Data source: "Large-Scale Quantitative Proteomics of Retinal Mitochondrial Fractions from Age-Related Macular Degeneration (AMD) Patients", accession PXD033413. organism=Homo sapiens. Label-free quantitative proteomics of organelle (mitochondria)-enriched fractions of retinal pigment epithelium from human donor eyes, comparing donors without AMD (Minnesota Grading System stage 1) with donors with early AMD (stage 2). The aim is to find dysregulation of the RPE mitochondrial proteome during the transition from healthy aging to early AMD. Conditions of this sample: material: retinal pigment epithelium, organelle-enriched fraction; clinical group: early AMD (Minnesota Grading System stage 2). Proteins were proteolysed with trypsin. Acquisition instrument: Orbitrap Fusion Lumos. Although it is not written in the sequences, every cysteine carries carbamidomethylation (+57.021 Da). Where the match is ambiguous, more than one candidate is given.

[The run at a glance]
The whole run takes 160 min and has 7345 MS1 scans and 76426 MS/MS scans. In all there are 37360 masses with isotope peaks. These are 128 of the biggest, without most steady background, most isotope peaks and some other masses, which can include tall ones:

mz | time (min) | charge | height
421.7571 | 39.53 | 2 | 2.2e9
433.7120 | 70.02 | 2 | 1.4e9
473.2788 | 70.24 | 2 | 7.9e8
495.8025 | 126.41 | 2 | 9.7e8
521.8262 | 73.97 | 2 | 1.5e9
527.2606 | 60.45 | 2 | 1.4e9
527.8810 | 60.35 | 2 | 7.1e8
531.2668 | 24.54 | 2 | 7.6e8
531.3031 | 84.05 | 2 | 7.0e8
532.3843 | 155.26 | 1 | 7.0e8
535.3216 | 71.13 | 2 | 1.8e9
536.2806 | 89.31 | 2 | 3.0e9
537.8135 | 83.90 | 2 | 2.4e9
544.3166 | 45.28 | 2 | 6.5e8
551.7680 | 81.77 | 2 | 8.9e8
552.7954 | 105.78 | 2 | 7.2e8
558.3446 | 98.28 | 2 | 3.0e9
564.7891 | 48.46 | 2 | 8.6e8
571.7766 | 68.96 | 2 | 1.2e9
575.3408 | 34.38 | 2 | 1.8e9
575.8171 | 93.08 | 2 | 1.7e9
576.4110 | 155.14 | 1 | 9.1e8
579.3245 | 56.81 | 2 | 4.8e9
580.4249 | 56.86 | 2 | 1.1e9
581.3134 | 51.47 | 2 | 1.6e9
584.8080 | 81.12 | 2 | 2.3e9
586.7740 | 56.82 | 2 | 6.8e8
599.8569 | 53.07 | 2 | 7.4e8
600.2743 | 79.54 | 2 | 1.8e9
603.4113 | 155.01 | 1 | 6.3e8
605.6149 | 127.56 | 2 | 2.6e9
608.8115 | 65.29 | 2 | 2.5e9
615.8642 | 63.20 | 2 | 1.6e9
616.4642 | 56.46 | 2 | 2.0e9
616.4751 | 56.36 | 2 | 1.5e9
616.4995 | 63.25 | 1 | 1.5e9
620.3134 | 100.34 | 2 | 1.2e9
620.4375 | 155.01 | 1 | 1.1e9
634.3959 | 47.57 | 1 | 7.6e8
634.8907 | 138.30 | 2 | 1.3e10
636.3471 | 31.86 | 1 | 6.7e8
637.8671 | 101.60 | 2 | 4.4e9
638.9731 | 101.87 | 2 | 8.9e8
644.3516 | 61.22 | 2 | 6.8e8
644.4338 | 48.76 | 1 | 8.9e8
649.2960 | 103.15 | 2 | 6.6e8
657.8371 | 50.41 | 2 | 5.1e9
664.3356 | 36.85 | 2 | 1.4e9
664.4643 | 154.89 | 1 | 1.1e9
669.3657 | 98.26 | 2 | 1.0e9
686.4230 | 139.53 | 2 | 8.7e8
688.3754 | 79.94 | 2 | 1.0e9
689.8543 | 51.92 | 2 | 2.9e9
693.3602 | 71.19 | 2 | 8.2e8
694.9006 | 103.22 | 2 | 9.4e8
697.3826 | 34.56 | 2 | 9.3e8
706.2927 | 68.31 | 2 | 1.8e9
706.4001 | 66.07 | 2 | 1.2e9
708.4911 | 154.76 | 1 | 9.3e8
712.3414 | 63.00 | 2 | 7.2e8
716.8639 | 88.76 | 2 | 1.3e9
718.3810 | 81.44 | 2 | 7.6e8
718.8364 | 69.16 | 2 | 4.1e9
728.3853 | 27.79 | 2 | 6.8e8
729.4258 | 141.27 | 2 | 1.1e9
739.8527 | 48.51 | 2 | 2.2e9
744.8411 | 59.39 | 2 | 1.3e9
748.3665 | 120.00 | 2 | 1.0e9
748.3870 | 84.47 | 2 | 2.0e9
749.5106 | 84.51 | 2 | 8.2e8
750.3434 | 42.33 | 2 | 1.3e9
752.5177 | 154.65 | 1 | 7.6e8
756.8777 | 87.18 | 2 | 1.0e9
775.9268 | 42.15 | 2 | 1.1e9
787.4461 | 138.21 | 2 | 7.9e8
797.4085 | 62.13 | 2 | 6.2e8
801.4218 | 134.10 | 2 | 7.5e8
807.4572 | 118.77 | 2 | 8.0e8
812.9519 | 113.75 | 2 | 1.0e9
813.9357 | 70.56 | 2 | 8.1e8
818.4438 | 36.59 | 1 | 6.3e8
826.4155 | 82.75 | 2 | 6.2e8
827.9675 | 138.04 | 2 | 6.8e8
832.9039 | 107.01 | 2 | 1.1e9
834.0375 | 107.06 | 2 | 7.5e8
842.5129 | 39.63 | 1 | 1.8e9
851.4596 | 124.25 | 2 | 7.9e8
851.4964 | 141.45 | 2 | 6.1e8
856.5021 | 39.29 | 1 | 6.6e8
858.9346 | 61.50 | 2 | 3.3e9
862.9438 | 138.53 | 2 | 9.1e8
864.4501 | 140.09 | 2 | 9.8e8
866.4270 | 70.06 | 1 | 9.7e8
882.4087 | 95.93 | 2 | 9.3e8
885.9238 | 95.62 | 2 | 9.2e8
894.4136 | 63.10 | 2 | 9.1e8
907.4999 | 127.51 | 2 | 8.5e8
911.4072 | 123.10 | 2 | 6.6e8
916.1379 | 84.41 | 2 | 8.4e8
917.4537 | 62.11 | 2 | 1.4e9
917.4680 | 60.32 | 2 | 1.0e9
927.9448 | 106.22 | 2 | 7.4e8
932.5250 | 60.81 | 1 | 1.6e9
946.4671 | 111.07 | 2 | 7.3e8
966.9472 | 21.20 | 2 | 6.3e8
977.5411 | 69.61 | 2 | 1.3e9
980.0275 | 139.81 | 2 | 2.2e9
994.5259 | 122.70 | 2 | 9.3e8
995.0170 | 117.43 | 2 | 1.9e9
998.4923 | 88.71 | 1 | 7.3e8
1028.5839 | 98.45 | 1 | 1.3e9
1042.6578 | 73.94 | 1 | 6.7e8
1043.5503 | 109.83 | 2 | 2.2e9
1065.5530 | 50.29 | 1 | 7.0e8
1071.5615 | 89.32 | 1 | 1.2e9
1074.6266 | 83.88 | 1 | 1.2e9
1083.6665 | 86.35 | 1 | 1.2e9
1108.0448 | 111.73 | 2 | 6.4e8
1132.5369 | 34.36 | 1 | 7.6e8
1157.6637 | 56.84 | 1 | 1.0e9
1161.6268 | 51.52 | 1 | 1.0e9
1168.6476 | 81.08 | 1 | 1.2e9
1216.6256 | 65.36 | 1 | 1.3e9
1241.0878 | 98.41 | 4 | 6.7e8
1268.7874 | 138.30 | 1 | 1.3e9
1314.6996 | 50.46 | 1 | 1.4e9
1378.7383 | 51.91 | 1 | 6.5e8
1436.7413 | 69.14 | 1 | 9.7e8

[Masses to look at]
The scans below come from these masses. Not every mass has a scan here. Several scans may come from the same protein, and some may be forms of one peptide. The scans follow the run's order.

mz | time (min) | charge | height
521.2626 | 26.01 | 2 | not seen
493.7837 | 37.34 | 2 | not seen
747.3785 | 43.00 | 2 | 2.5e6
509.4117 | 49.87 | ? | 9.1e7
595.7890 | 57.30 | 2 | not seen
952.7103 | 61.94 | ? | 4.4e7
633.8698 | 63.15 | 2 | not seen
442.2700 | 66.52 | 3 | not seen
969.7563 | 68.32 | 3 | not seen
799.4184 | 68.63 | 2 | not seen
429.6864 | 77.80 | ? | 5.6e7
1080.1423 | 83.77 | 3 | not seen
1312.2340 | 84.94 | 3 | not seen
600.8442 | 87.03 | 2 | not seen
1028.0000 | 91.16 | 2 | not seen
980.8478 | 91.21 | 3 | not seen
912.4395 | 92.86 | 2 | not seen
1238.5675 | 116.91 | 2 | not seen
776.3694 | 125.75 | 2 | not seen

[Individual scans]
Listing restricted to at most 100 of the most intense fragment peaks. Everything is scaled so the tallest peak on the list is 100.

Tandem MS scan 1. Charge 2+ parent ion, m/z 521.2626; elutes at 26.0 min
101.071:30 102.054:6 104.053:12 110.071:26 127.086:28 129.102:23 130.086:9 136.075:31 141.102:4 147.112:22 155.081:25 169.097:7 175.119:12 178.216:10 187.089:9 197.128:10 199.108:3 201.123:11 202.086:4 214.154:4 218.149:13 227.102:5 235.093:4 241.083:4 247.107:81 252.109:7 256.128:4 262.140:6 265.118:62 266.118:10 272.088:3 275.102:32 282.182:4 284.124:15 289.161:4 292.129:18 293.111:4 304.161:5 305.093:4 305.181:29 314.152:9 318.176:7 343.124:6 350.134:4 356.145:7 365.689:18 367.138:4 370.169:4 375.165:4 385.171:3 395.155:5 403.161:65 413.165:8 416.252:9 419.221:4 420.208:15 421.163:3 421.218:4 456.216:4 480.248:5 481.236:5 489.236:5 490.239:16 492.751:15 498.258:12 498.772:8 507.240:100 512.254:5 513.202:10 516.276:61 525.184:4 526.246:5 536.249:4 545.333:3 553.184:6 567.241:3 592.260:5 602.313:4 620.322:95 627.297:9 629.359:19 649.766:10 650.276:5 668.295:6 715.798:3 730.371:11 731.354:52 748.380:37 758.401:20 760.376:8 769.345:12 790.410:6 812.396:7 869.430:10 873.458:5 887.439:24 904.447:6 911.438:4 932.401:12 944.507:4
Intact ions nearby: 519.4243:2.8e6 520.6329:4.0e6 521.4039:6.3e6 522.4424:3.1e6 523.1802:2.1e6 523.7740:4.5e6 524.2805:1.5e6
Fragment assignments:
  147.112 y1 +K
  318.176 y3 +GN
  419.221 y4 +T
  516.276 y5 +P
  629.359 y6 +L
  758.401 y7 +E
  887.439 y8 +E
  492.751 y9++ +P
  155.081 b2 +GP
  284.124 b3 +E
  413.165 b4 +E
  526.246 b5 +L
  129.102 y1-H2O
  130.086 y1-NH3
  869.430 y8-H2O
  395.155 b4-H2O
  127.086 a2
  256.128 a3
  385.171 a4
  512.254 prec-H2O++
  356.145 internal-PEE
  370.169 internal-PTGN
  102.054 E immonium
Assignment: GPEELPTGNK
Match confidence: 99%
Probable co-eluting peptide: EYQLSDSAK (2+, m/z 520.75): y2 218.149, b2 293.111, y3 305.181, y4 420.208, y5 507.240, y6 620.322, y7 748.380, y8 911.438

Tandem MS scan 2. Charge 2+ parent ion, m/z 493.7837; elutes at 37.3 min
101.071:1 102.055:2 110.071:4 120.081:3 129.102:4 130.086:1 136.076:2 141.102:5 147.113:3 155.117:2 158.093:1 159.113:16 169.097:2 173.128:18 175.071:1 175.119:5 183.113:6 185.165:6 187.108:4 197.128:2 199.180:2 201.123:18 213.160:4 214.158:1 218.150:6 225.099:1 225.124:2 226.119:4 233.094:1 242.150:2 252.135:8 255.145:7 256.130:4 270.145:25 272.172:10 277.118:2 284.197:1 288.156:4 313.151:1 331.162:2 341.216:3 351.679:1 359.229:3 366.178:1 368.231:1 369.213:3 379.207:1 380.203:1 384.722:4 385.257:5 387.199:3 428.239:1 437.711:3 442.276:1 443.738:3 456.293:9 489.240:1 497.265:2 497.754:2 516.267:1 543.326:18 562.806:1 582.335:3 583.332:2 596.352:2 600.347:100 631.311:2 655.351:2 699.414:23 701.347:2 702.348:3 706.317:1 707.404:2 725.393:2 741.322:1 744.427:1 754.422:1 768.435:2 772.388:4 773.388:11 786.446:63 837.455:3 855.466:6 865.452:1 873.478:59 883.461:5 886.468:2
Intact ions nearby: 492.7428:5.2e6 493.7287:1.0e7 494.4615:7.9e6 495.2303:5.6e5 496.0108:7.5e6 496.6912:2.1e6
Fragment assignments:
  175.119 y1 +R
  272.172 y2 +P
  385.257 y3 +L
  456.293 y4 +A
  543.326 y5 +S
  600.347 y6 +G
  699.414 y7 +V
  786.446 y8 +S
  873.478 y9 +S
  201.123 b2 +IS
  288.156 b3 +S
  158.093 y1-NH3
  255.145 y2-NH3
  368.231 y3-NH3
  582.335 y6-H2O
  768.435 y8-H2O
  384.722 y8-H2O++
  855.466 y9-H2O
  428.239 y9-H2O++
  183.113 b2-H2O
  270.145 b3-H2O
  369.213 b4-H2O
  173.128 a2
  159.113 internal-SV-CO
  169.097 internal-SV-H2O
  175.071 internal-SS
  187.108 internal-SV
  331.162 internal-SSVG
Assignment: ISSVGSALPR
Match confidence: 99%

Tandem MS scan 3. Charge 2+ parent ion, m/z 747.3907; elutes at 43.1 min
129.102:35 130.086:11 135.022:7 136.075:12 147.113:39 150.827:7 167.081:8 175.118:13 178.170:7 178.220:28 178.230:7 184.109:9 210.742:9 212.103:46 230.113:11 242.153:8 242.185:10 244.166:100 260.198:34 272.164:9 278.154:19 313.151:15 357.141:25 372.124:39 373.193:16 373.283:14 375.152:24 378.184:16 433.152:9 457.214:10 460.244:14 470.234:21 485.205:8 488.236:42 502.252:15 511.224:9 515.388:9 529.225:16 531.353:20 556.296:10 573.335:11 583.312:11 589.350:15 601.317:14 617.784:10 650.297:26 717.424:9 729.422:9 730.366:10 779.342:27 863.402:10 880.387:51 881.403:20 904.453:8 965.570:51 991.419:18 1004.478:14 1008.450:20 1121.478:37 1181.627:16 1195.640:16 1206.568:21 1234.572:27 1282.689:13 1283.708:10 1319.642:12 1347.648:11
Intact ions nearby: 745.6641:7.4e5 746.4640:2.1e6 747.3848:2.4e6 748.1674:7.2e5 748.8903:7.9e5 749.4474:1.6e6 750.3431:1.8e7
Fragment assignments:
  147.113 y1 +K
  278.154 y2 +M
  965.570 y8
  1181.627 y10 +SE
  1282.689 y11 +T
  212.103 b2 +PN
  313.151 b3 +T
  529.225 b5 +SE
  1004.478 b9
  129.102 y1-H2O
  130.086 y1-NH3
  184.109 a2
  589.350 internal-PQHLL
Assignment: PNTSEPQHLLVMK
Match confidence: 99%

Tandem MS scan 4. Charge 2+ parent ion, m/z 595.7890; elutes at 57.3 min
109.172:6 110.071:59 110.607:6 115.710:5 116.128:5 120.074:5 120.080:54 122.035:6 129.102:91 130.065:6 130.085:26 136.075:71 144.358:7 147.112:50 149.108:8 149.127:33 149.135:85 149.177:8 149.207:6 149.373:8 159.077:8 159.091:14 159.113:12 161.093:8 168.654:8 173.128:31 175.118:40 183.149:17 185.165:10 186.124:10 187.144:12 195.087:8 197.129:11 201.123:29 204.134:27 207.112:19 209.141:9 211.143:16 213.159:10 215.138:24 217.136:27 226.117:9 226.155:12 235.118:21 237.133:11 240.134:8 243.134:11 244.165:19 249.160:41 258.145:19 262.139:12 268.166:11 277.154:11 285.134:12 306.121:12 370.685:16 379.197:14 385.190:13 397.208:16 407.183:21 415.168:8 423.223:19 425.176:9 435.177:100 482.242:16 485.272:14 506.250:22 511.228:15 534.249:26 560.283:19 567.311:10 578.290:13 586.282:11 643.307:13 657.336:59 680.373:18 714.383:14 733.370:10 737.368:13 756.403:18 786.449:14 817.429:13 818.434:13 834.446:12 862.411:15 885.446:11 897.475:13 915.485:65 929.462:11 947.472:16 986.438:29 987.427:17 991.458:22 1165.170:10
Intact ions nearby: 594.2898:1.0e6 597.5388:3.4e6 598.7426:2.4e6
Fragment assignments:
  147.112 y1 +K
  423.223 y3 +FE
  560.283 y4 +H
  657.336 y5 +P
  756.403 y6 +V
  435.177 b3 +(-17.03)-QWH
  534.249 b4 +V
  129.102 y1-H2O
  130.085 y1-NH3
  258.145 y2-H2O
  407.183 a3
  506.250 a4
  511.228 internal-PHFE
  110.071 H immonium
  120.080 F immonium
  159.091 W immonium
Assignment: (-17.03)-QWHVPHFEK
Match confidence: 99%

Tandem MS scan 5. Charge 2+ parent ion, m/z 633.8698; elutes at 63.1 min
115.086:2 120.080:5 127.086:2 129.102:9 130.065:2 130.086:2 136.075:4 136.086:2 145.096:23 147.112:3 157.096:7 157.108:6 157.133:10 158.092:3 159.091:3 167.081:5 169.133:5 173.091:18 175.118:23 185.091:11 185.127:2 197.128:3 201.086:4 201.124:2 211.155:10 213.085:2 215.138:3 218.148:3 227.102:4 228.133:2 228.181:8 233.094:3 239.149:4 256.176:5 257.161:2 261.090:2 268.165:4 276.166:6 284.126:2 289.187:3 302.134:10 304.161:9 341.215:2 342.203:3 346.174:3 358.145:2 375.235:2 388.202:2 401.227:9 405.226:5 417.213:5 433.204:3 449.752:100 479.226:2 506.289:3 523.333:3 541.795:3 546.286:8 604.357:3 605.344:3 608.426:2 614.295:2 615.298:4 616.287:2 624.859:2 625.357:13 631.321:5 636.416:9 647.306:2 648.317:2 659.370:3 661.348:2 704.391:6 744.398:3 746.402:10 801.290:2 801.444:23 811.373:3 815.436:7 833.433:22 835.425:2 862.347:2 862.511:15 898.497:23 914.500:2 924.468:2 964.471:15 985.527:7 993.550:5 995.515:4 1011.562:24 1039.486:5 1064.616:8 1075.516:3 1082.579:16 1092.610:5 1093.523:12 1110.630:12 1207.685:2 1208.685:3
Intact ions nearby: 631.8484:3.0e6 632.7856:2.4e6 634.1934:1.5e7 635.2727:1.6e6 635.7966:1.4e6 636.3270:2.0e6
Fragment assignments:
  175.118 y1 +R
  405.226 y3 +MV
  631.321 y5 +PE
  744.398 y6 +L
  815.436 y7 +A
  914.500 y8 +V
  1011.562 y9 +P
  506.289 y9++
  1110.630 y10 +V
  256.176 b2 +RV
  523.333 b5 +PVA
  636.416 b6 +L
  862.511 b8 +PE
  993.550 b9 +M
  1092.610 b10 +V
  157.108 y1-H2O
  158.092 y1-NH3
  257.161 y2-NH3
  388.202 y3-NH3
  614.295 y5-NH3
  239.149 b2-NH3
  228.181 a2
  608.426 a6
  1064.616 a10
  624.859 prec-H2O++
  625.357 prec-NH3++
  268.165 internal-PVA
  358.145 internal-PEM
Assignment: RVPVALPEMVR
Match confidence: 99%
Probable co-eluting peptide: AIPSPPTEVSIR (2+, m/z 633.85): b2 185.127, y3 375.235, y6 704.391, y7 801.444, y8 898.497, y9 985.527, y10 1082.579

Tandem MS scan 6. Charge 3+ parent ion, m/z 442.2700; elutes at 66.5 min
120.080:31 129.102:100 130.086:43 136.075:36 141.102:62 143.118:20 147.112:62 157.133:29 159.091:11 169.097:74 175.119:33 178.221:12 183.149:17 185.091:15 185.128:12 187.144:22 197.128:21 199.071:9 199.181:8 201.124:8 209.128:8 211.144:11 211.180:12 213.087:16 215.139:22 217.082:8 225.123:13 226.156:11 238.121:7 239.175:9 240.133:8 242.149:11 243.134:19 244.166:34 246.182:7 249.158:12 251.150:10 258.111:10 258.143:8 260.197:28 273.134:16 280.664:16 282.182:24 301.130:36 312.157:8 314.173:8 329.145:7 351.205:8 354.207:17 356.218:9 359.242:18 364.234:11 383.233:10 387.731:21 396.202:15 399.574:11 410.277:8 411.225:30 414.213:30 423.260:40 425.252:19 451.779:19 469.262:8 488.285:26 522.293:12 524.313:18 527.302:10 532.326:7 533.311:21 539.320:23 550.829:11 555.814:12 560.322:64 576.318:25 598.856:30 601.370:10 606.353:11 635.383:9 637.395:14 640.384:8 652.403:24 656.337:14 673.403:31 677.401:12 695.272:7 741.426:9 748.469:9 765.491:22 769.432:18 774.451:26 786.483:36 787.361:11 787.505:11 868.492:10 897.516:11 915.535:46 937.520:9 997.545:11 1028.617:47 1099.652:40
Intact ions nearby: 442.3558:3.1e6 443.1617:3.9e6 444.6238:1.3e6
Fragment assignments:
  147.112 y1 +K
  260.197 y2 +L
  423.260 y3 +Y
  560.322 y4 +H
  280.664 y4++
  673.403 y5 +L
  786.483 y6 +L
  915.535 y7 +E
  1028.617 y8 +L
  1099.652 y9 +A
  598.856 y10++ +P
  399.574 y10+++
  226.156 b2 +KP
  410.277 b4 +AL
  539.320 b5 +E
  652.403 b6 +L
  765.491 b7 +L
  451.779 b8++ +H
  533.311 b9++ +Y
  129.102 y1-H2O
  130.086 y1-NH3
  897.516 y7-H2O
  209.128 b2-NH3
  197.128 b4-NH3++
  522.293 b5-NH3
  635.383 b6-NH3
  748.469 b7-NH3
  282.182 internal-PAL
  314.173 internal-ALE
  356.218 internal-LEL
  364.234 internal-LLH
  411.225 internal-PALE
  414.213 internal-LHY
  524.313 internal-PALEL
  527.302 internal-LLHY
  637.395 internal-PALELL
  136.075 Y immonium
Assignment: KPALELLHYLK
Match confidence: 99%

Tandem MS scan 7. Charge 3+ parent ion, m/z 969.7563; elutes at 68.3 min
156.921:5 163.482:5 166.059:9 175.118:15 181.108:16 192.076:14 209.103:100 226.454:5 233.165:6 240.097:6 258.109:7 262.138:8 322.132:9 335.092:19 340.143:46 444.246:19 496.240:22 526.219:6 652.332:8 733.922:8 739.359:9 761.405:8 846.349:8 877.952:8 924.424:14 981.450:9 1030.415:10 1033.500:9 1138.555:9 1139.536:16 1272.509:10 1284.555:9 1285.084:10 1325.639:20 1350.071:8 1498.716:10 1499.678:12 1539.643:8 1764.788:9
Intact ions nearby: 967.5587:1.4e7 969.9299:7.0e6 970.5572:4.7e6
Fragment assignments:
  262.138 y2 +DK
  496.240 y4 +SF
  652.332 y6 +GV
  739.359 y7 +S
  981.450 y9 +NQ
  1764.788 y16
  1284.555 y22++
  1350.071 y23++ +M
  209.103 b2 +AH
  340.143 b3 +M
  526.219 b4 +W
  1030.415 b8
  322.132 b3-H2O
  181.108 a2
Assignment: AHMWFDNQIHEADTTENQSGVSFDK
Match confidence: 90%

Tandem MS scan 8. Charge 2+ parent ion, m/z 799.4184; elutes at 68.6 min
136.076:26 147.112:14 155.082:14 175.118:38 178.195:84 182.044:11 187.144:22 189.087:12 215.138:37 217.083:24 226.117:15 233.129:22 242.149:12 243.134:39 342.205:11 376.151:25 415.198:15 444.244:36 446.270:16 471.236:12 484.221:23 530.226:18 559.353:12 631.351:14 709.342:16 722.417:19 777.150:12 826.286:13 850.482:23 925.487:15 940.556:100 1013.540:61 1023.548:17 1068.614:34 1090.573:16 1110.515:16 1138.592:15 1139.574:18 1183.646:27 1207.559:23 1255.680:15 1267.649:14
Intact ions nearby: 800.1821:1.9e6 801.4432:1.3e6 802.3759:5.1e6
Fragment assignments:
  175.118 y1 +R
  631.351 y5
  940.556 y8 +PLV
  1068.614 y9 +Q
  1183.646 y10 +D
  155.082 b2 +PG
  415.198 b4 +PY
  530.226 b5 +D
  376.151 internal-PYD
  136.076 Y immonium
Assignment: PGPYDQPLVNTLQR
Match confidence: 90%

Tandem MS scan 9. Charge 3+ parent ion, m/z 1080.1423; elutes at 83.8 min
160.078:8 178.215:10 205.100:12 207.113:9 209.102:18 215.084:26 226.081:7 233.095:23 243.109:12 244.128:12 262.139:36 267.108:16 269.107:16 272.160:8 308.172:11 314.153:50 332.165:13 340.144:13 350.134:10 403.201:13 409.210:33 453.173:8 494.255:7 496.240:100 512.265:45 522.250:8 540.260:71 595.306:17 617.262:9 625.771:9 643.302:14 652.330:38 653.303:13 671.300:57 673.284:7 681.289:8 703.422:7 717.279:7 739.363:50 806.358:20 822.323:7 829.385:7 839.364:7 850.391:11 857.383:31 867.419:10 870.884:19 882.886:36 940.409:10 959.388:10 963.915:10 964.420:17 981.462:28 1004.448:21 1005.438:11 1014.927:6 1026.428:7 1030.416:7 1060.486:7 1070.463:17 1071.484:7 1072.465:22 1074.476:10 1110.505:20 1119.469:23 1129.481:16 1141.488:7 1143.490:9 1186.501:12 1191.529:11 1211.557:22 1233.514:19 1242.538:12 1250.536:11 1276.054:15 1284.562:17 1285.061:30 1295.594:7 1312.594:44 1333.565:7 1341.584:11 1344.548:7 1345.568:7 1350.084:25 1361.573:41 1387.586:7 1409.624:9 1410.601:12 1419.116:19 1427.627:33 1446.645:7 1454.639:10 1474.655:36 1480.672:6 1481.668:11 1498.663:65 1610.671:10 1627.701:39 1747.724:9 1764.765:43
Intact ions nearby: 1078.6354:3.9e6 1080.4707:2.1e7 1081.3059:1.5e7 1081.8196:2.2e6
Compared with scan 7, the neutral mass is about 331.16 Da heavier. The peaks in common include that scan's y2, y4, y6, y7, y9, y16, y22++ and y23++. Shifted by that mass: that scan's b2 to 540.260 (b5 here), b3 to 671.300 (b6 here), b4 to 857.383 (b7 here), b8 to 1361.573 (b11 here).
Fragment assignments:
  262.139 y2 +DK
  409.210 y3 +F
  496.240 y4 +S
  595.306 y5 +V
  652.330 y6 +G
  739.363 y7 +S
  867.419 y8 +Q
  981.462 y9 +N
  1110.505 y10 +E
  1211.557 y11 +T
  1312.594 y12 +T
  1427.627 y13 +D
  1498.663 y14 +A
  1627.701 y15 +E
  1764.765 y16 +H
  882.886 y16++
  1060.486 y19++ +NQI
  1191.529 y21++ +FD
  1284.562 y22++ +W
  1350.084 y23++ +M
  233.095 b2 +MT
  332.165 b3 +V
  403.201 b4 +A
  540.260 b5 +H
  671.300 b6 +M
  857.383 b7 +W
  1004.448 b8 +F
  1119.469 b9 +D
  1233.514 b10 +N
  617.262 b10++
  1361.573 b11 +Q
  681.289 b11++
  1474.655 b12 +I
  806.358 b13++ +H
  870.884 b14++ +E
  963.915 b16++ +AD
  1129.481 b19++ +TTE
  1186.501 b20++ +N
  1250.536 b21++ +Q
  244.128 y2-H2O
  850.391 y8-NH3
  1409.624 y13-H2O
  1410.601 y13-NH3
  1610.671 y15-NH3
  1747.724 y16-NH3
  1276.054 y22-NH3++
  1341.584 y23-NH3++
  215.084 b2-H2O
  314.153 b3-H2O
  522.250 b5-H2O
  839.364 b7-H2O
  1344.548 b11-NH3
  1005.438 b17-H2O++
  205.100 a2
  512.265 a5
  643.302 a6
  829.385 a7
  1074.476 prec-NH3+++
  209.102 internal-AH
  243.109 internal-NQ
  267.108 internal-HE
  269.107 internal-HM
  272.160 internal-TVA
  308.172 internal-VAH
  340.144 internal-AHM
  350.134 internal-SFD
  453.173 internal-HEAD
  964.420 b16++ M+1
  1285.061 y22++ M+1
Assignment: MTVAHMWFDNQIHEADTTENQSGVSFDK
Match confidence: 99%

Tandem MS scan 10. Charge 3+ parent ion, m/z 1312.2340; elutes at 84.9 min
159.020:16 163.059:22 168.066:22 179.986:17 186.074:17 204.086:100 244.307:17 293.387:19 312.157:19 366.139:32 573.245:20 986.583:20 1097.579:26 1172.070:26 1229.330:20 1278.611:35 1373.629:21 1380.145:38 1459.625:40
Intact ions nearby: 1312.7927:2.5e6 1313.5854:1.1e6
Fragment assignments: no ion series assigned
Assignment: unidentified

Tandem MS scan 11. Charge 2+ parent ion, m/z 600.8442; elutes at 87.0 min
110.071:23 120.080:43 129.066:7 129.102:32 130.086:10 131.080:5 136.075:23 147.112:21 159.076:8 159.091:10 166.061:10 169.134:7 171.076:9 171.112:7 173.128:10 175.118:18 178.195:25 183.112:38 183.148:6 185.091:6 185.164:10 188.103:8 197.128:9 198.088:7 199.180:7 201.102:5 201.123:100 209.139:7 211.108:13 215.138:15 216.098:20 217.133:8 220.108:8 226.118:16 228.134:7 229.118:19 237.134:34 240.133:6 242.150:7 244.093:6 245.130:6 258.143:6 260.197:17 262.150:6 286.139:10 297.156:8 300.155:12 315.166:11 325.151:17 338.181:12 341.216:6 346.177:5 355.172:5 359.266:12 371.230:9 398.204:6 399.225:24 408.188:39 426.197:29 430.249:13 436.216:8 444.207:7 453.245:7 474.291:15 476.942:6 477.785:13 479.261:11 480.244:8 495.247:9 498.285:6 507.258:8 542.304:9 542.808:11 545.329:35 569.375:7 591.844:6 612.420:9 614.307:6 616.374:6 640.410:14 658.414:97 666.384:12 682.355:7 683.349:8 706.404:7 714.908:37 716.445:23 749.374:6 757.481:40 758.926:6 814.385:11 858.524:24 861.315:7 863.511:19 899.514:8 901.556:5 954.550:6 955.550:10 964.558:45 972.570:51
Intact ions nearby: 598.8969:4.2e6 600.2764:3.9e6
Fragment assignments:
  147.112 y1 +K
  260.197 y2 +I
  359.266 y3 +V
  474.291 y4 +D
  545.329 y5 +A
  658.414 y6 +L
  757.481 y7 +V
  858.524 y8 +T
  972.570 y9 +N
  229.118 b2 +EV
  444.207 b4 +NT
  129.102 y1-H2O
  130.086 y1-NH3
  954.550 y9-H2O
  955.550 y9-NH3
  477.785 y9-H2O++
  211.108 b2-H2O
  325.151 b3-H2O
  426.197 b4-H2O
  201.123 a2
  315.166 a3
  591.844 prec-H2O++
  286.139 internal-ADV
  300.155 internal-LAD
  399.225 internal-VLAD
Assignment: EVNTVLADVIK
Match confidence: 99%

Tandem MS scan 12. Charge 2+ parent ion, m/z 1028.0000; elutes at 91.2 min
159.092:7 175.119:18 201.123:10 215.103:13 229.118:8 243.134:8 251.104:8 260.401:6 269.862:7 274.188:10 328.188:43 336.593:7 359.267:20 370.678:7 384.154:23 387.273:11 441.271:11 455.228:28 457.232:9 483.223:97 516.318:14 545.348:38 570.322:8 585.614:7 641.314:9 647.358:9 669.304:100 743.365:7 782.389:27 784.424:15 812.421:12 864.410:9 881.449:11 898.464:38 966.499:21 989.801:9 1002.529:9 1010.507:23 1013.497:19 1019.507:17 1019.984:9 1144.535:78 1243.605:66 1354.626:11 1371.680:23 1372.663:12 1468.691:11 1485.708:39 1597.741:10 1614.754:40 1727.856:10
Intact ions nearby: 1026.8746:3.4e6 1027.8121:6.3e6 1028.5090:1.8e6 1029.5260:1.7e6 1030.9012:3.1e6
Fragment assignments:
  175.119 y1 +R
  274.188 y2 +V
  387.273 y3 +L
  516.318 y4 +E
  647.358 y5 +M
  784.424 y6 +H
  898.464 y7 +N
  1013.497 y8 +D
  1144.535 y9 +M
  1243.605 y10 +V
  1371.680 y11 +Q
  1485.708 y12 +N
  743.365 y12++
  1614.754 y13 +E
  1727.856 y14 +L
  864.410 y14++
  215.103 b2 +VD
  328.188 b3 +I
  441.271 b4 +L
  570.322 b5 +E
  812.421 b7 +NQ
  881.449 y7-NH3
  1354.626 y11-NH3
  1468.691 y12-NH3
  1597.741 y13-NH3
  1019.507 prec-NH3++
  201.123 internal-DI-CO
  229.118 internal-DI
  243.134 internal-LE
Assignment: VDILENQVMDNHMELVR
Match confidence: 99%

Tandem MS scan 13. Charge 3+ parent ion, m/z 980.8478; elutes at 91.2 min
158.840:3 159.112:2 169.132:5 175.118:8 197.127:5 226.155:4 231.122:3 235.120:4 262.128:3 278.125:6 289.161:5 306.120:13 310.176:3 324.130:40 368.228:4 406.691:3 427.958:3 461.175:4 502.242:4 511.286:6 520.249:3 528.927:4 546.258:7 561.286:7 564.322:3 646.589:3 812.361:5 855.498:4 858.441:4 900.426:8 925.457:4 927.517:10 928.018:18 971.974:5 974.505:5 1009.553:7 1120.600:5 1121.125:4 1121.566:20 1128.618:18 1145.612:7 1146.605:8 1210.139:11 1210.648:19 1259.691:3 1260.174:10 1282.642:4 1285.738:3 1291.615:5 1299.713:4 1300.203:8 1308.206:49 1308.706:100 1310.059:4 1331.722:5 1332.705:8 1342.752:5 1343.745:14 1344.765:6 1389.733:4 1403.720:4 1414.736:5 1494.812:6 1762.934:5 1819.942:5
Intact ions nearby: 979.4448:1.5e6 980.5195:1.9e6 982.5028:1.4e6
Fragment assignments: no ion series assigned
Assignment: no confident match

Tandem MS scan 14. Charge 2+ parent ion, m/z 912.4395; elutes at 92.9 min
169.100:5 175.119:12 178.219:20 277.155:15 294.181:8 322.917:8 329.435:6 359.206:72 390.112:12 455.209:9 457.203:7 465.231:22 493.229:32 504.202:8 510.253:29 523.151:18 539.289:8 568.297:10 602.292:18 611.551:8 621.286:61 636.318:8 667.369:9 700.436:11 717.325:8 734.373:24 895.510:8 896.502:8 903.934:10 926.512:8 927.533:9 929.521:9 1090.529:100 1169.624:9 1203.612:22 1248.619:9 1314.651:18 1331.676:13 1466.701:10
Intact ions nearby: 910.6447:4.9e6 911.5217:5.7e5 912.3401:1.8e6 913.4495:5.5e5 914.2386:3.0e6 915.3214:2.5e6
Fragment assignments:
  175.119 y1 +R
  359.206 y3 +PS
  602.292 y5 +QD
  717.325 y6 +D
  1090.529 y9 +PIY
  1203.612 y10 +L
  1331.676 y11 +Q
  493.229 b4
  621.286 b5 +Q
  734.373 b6 +L
  457.203 y4-NH3
  1314.651 y11-NH3
  926.512 b8-H2O
  465.231 a4
  903.934 prec-NH3++
  510.253 internal-LMHQ
Assignment: (-17.03)-QLMHQLPIYDQDPSR
Match confidence: 99%

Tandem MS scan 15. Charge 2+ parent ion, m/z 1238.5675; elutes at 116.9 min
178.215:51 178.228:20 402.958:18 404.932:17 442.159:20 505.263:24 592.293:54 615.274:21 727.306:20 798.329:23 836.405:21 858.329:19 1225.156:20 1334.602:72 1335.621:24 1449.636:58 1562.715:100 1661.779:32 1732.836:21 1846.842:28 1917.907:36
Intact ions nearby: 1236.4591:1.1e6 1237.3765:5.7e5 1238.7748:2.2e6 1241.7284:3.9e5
Fragment assignments:
  505.263 y5
  592.293 y6 +S
  836.405 y8 +ML
  1334.602 y13
  1449.636 y14 +D
  1562.715 y15 +L
  1661.779 y16 +V
  1732.836 y17 +A
  1846.842 y18 +N
  1917.907 y19 +A
  442.159 b5-H2O
  798.329 b9-NH3
Assignment: AEGSDVANAVLDGAD(-18.01)CIMLSGETAK
Match confidence: 35%

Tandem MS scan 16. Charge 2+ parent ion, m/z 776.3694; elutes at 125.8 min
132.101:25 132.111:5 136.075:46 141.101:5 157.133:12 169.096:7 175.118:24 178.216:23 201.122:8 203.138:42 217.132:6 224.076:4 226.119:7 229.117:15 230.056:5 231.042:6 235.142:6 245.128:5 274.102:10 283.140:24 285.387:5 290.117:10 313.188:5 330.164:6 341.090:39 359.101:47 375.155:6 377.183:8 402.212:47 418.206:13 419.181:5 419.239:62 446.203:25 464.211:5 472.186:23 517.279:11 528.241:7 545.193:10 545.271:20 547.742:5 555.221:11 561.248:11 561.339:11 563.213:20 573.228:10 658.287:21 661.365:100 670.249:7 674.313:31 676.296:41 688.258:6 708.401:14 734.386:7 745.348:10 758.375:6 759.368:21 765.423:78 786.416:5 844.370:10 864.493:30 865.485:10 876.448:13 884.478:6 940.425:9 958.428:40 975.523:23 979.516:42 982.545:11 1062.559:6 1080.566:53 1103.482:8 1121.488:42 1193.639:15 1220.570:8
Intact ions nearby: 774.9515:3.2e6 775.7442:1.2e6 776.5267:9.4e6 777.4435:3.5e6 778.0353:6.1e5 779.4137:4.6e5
Fragment assignments:
  132.101 y1 +I
  203.138 y2 +A
  876.448 y8
  274.102 b3 +TGD
  375.155 b4 +T
  563.213 b6 +GM
  676.296 b7 +L
  844.370 b9 +PA
  958.428 b10 +N
  1121.488 b11 +Y
  1220.570 b12 +V
  545.193 b6-H2O
  658.287 b7-H2O
  940.425 b10-H2O
  1103.482 b11-H2O
  283.140 internal-PAN
  290.117 internal-TGM
  377.183 internal-NYV
  446.203 internal-PANY
  545.271 internal-PANYV
  674.313 internal-PANYVE
  136.075 Y immonium
Assignment: TGDTGMLPANYVEAI
Match confidence: 99%

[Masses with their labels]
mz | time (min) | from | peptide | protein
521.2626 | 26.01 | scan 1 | GPEELPTGNK | SLC5A5
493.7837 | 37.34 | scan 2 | ISSVGSALPR | PIP4P2
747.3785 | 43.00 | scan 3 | PNTSEPQHLLVMK | ATP1A1
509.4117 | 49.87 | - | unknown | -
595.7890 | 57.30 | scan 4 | (-17.03)-QWHVPHFEK | SPATA20
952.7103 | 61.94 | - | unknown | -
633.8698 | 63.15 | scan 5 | RVPVALPEMVR | SPATA20
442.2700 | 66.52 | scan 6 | KPALELLHYLK | DAP3
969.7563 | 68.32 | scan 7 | AHMWFDNQIHEADTTENQSGVSFDK | ATP1A1
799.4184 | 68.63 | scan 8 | PGPYDQPLVNTLQR | MTSS1
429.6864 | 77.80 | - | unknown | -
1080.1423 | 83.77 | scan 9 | MTVAHMWFDNQIHEADTTENQSGVSFDK | ATP1A1
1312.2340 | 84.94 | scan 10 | unknown | -
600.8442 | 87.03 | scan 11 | EVNTVLADVIK | VPS35L
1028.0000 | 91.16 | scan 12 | VDILENQVMDNHMELVR | GSTM5
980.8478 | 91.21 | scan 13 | unknown | -
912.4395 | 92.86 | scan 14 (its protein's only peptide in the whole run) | (-17.03)-QLMHQLPIYDQDPSR | LMCD1 (rests on one peptide)
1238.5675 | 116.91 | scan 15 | AEGSDVANAVLDGAD(-18.01)CIMLSGETAK (only a guess) | PKM, if the peptide is right
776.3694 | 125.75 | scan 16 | TGDTGMLPANYVEAI | LASP1

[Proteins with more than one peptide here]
- Scans 3, 7 and 9: 3 peptides of Sodium/potassium-transporting ATPase subunit alpha-1 (ATP1A1, P05023). These scans cover residues 386-413 and 496-508 of its 1023 residues.
- Scans 4 and 5: 2 peptides of Spermatogenesis-associated protein 20 (SPATA20, Q8TB22). These scans cover residues 325-333 and 682-692 of its 786 residues.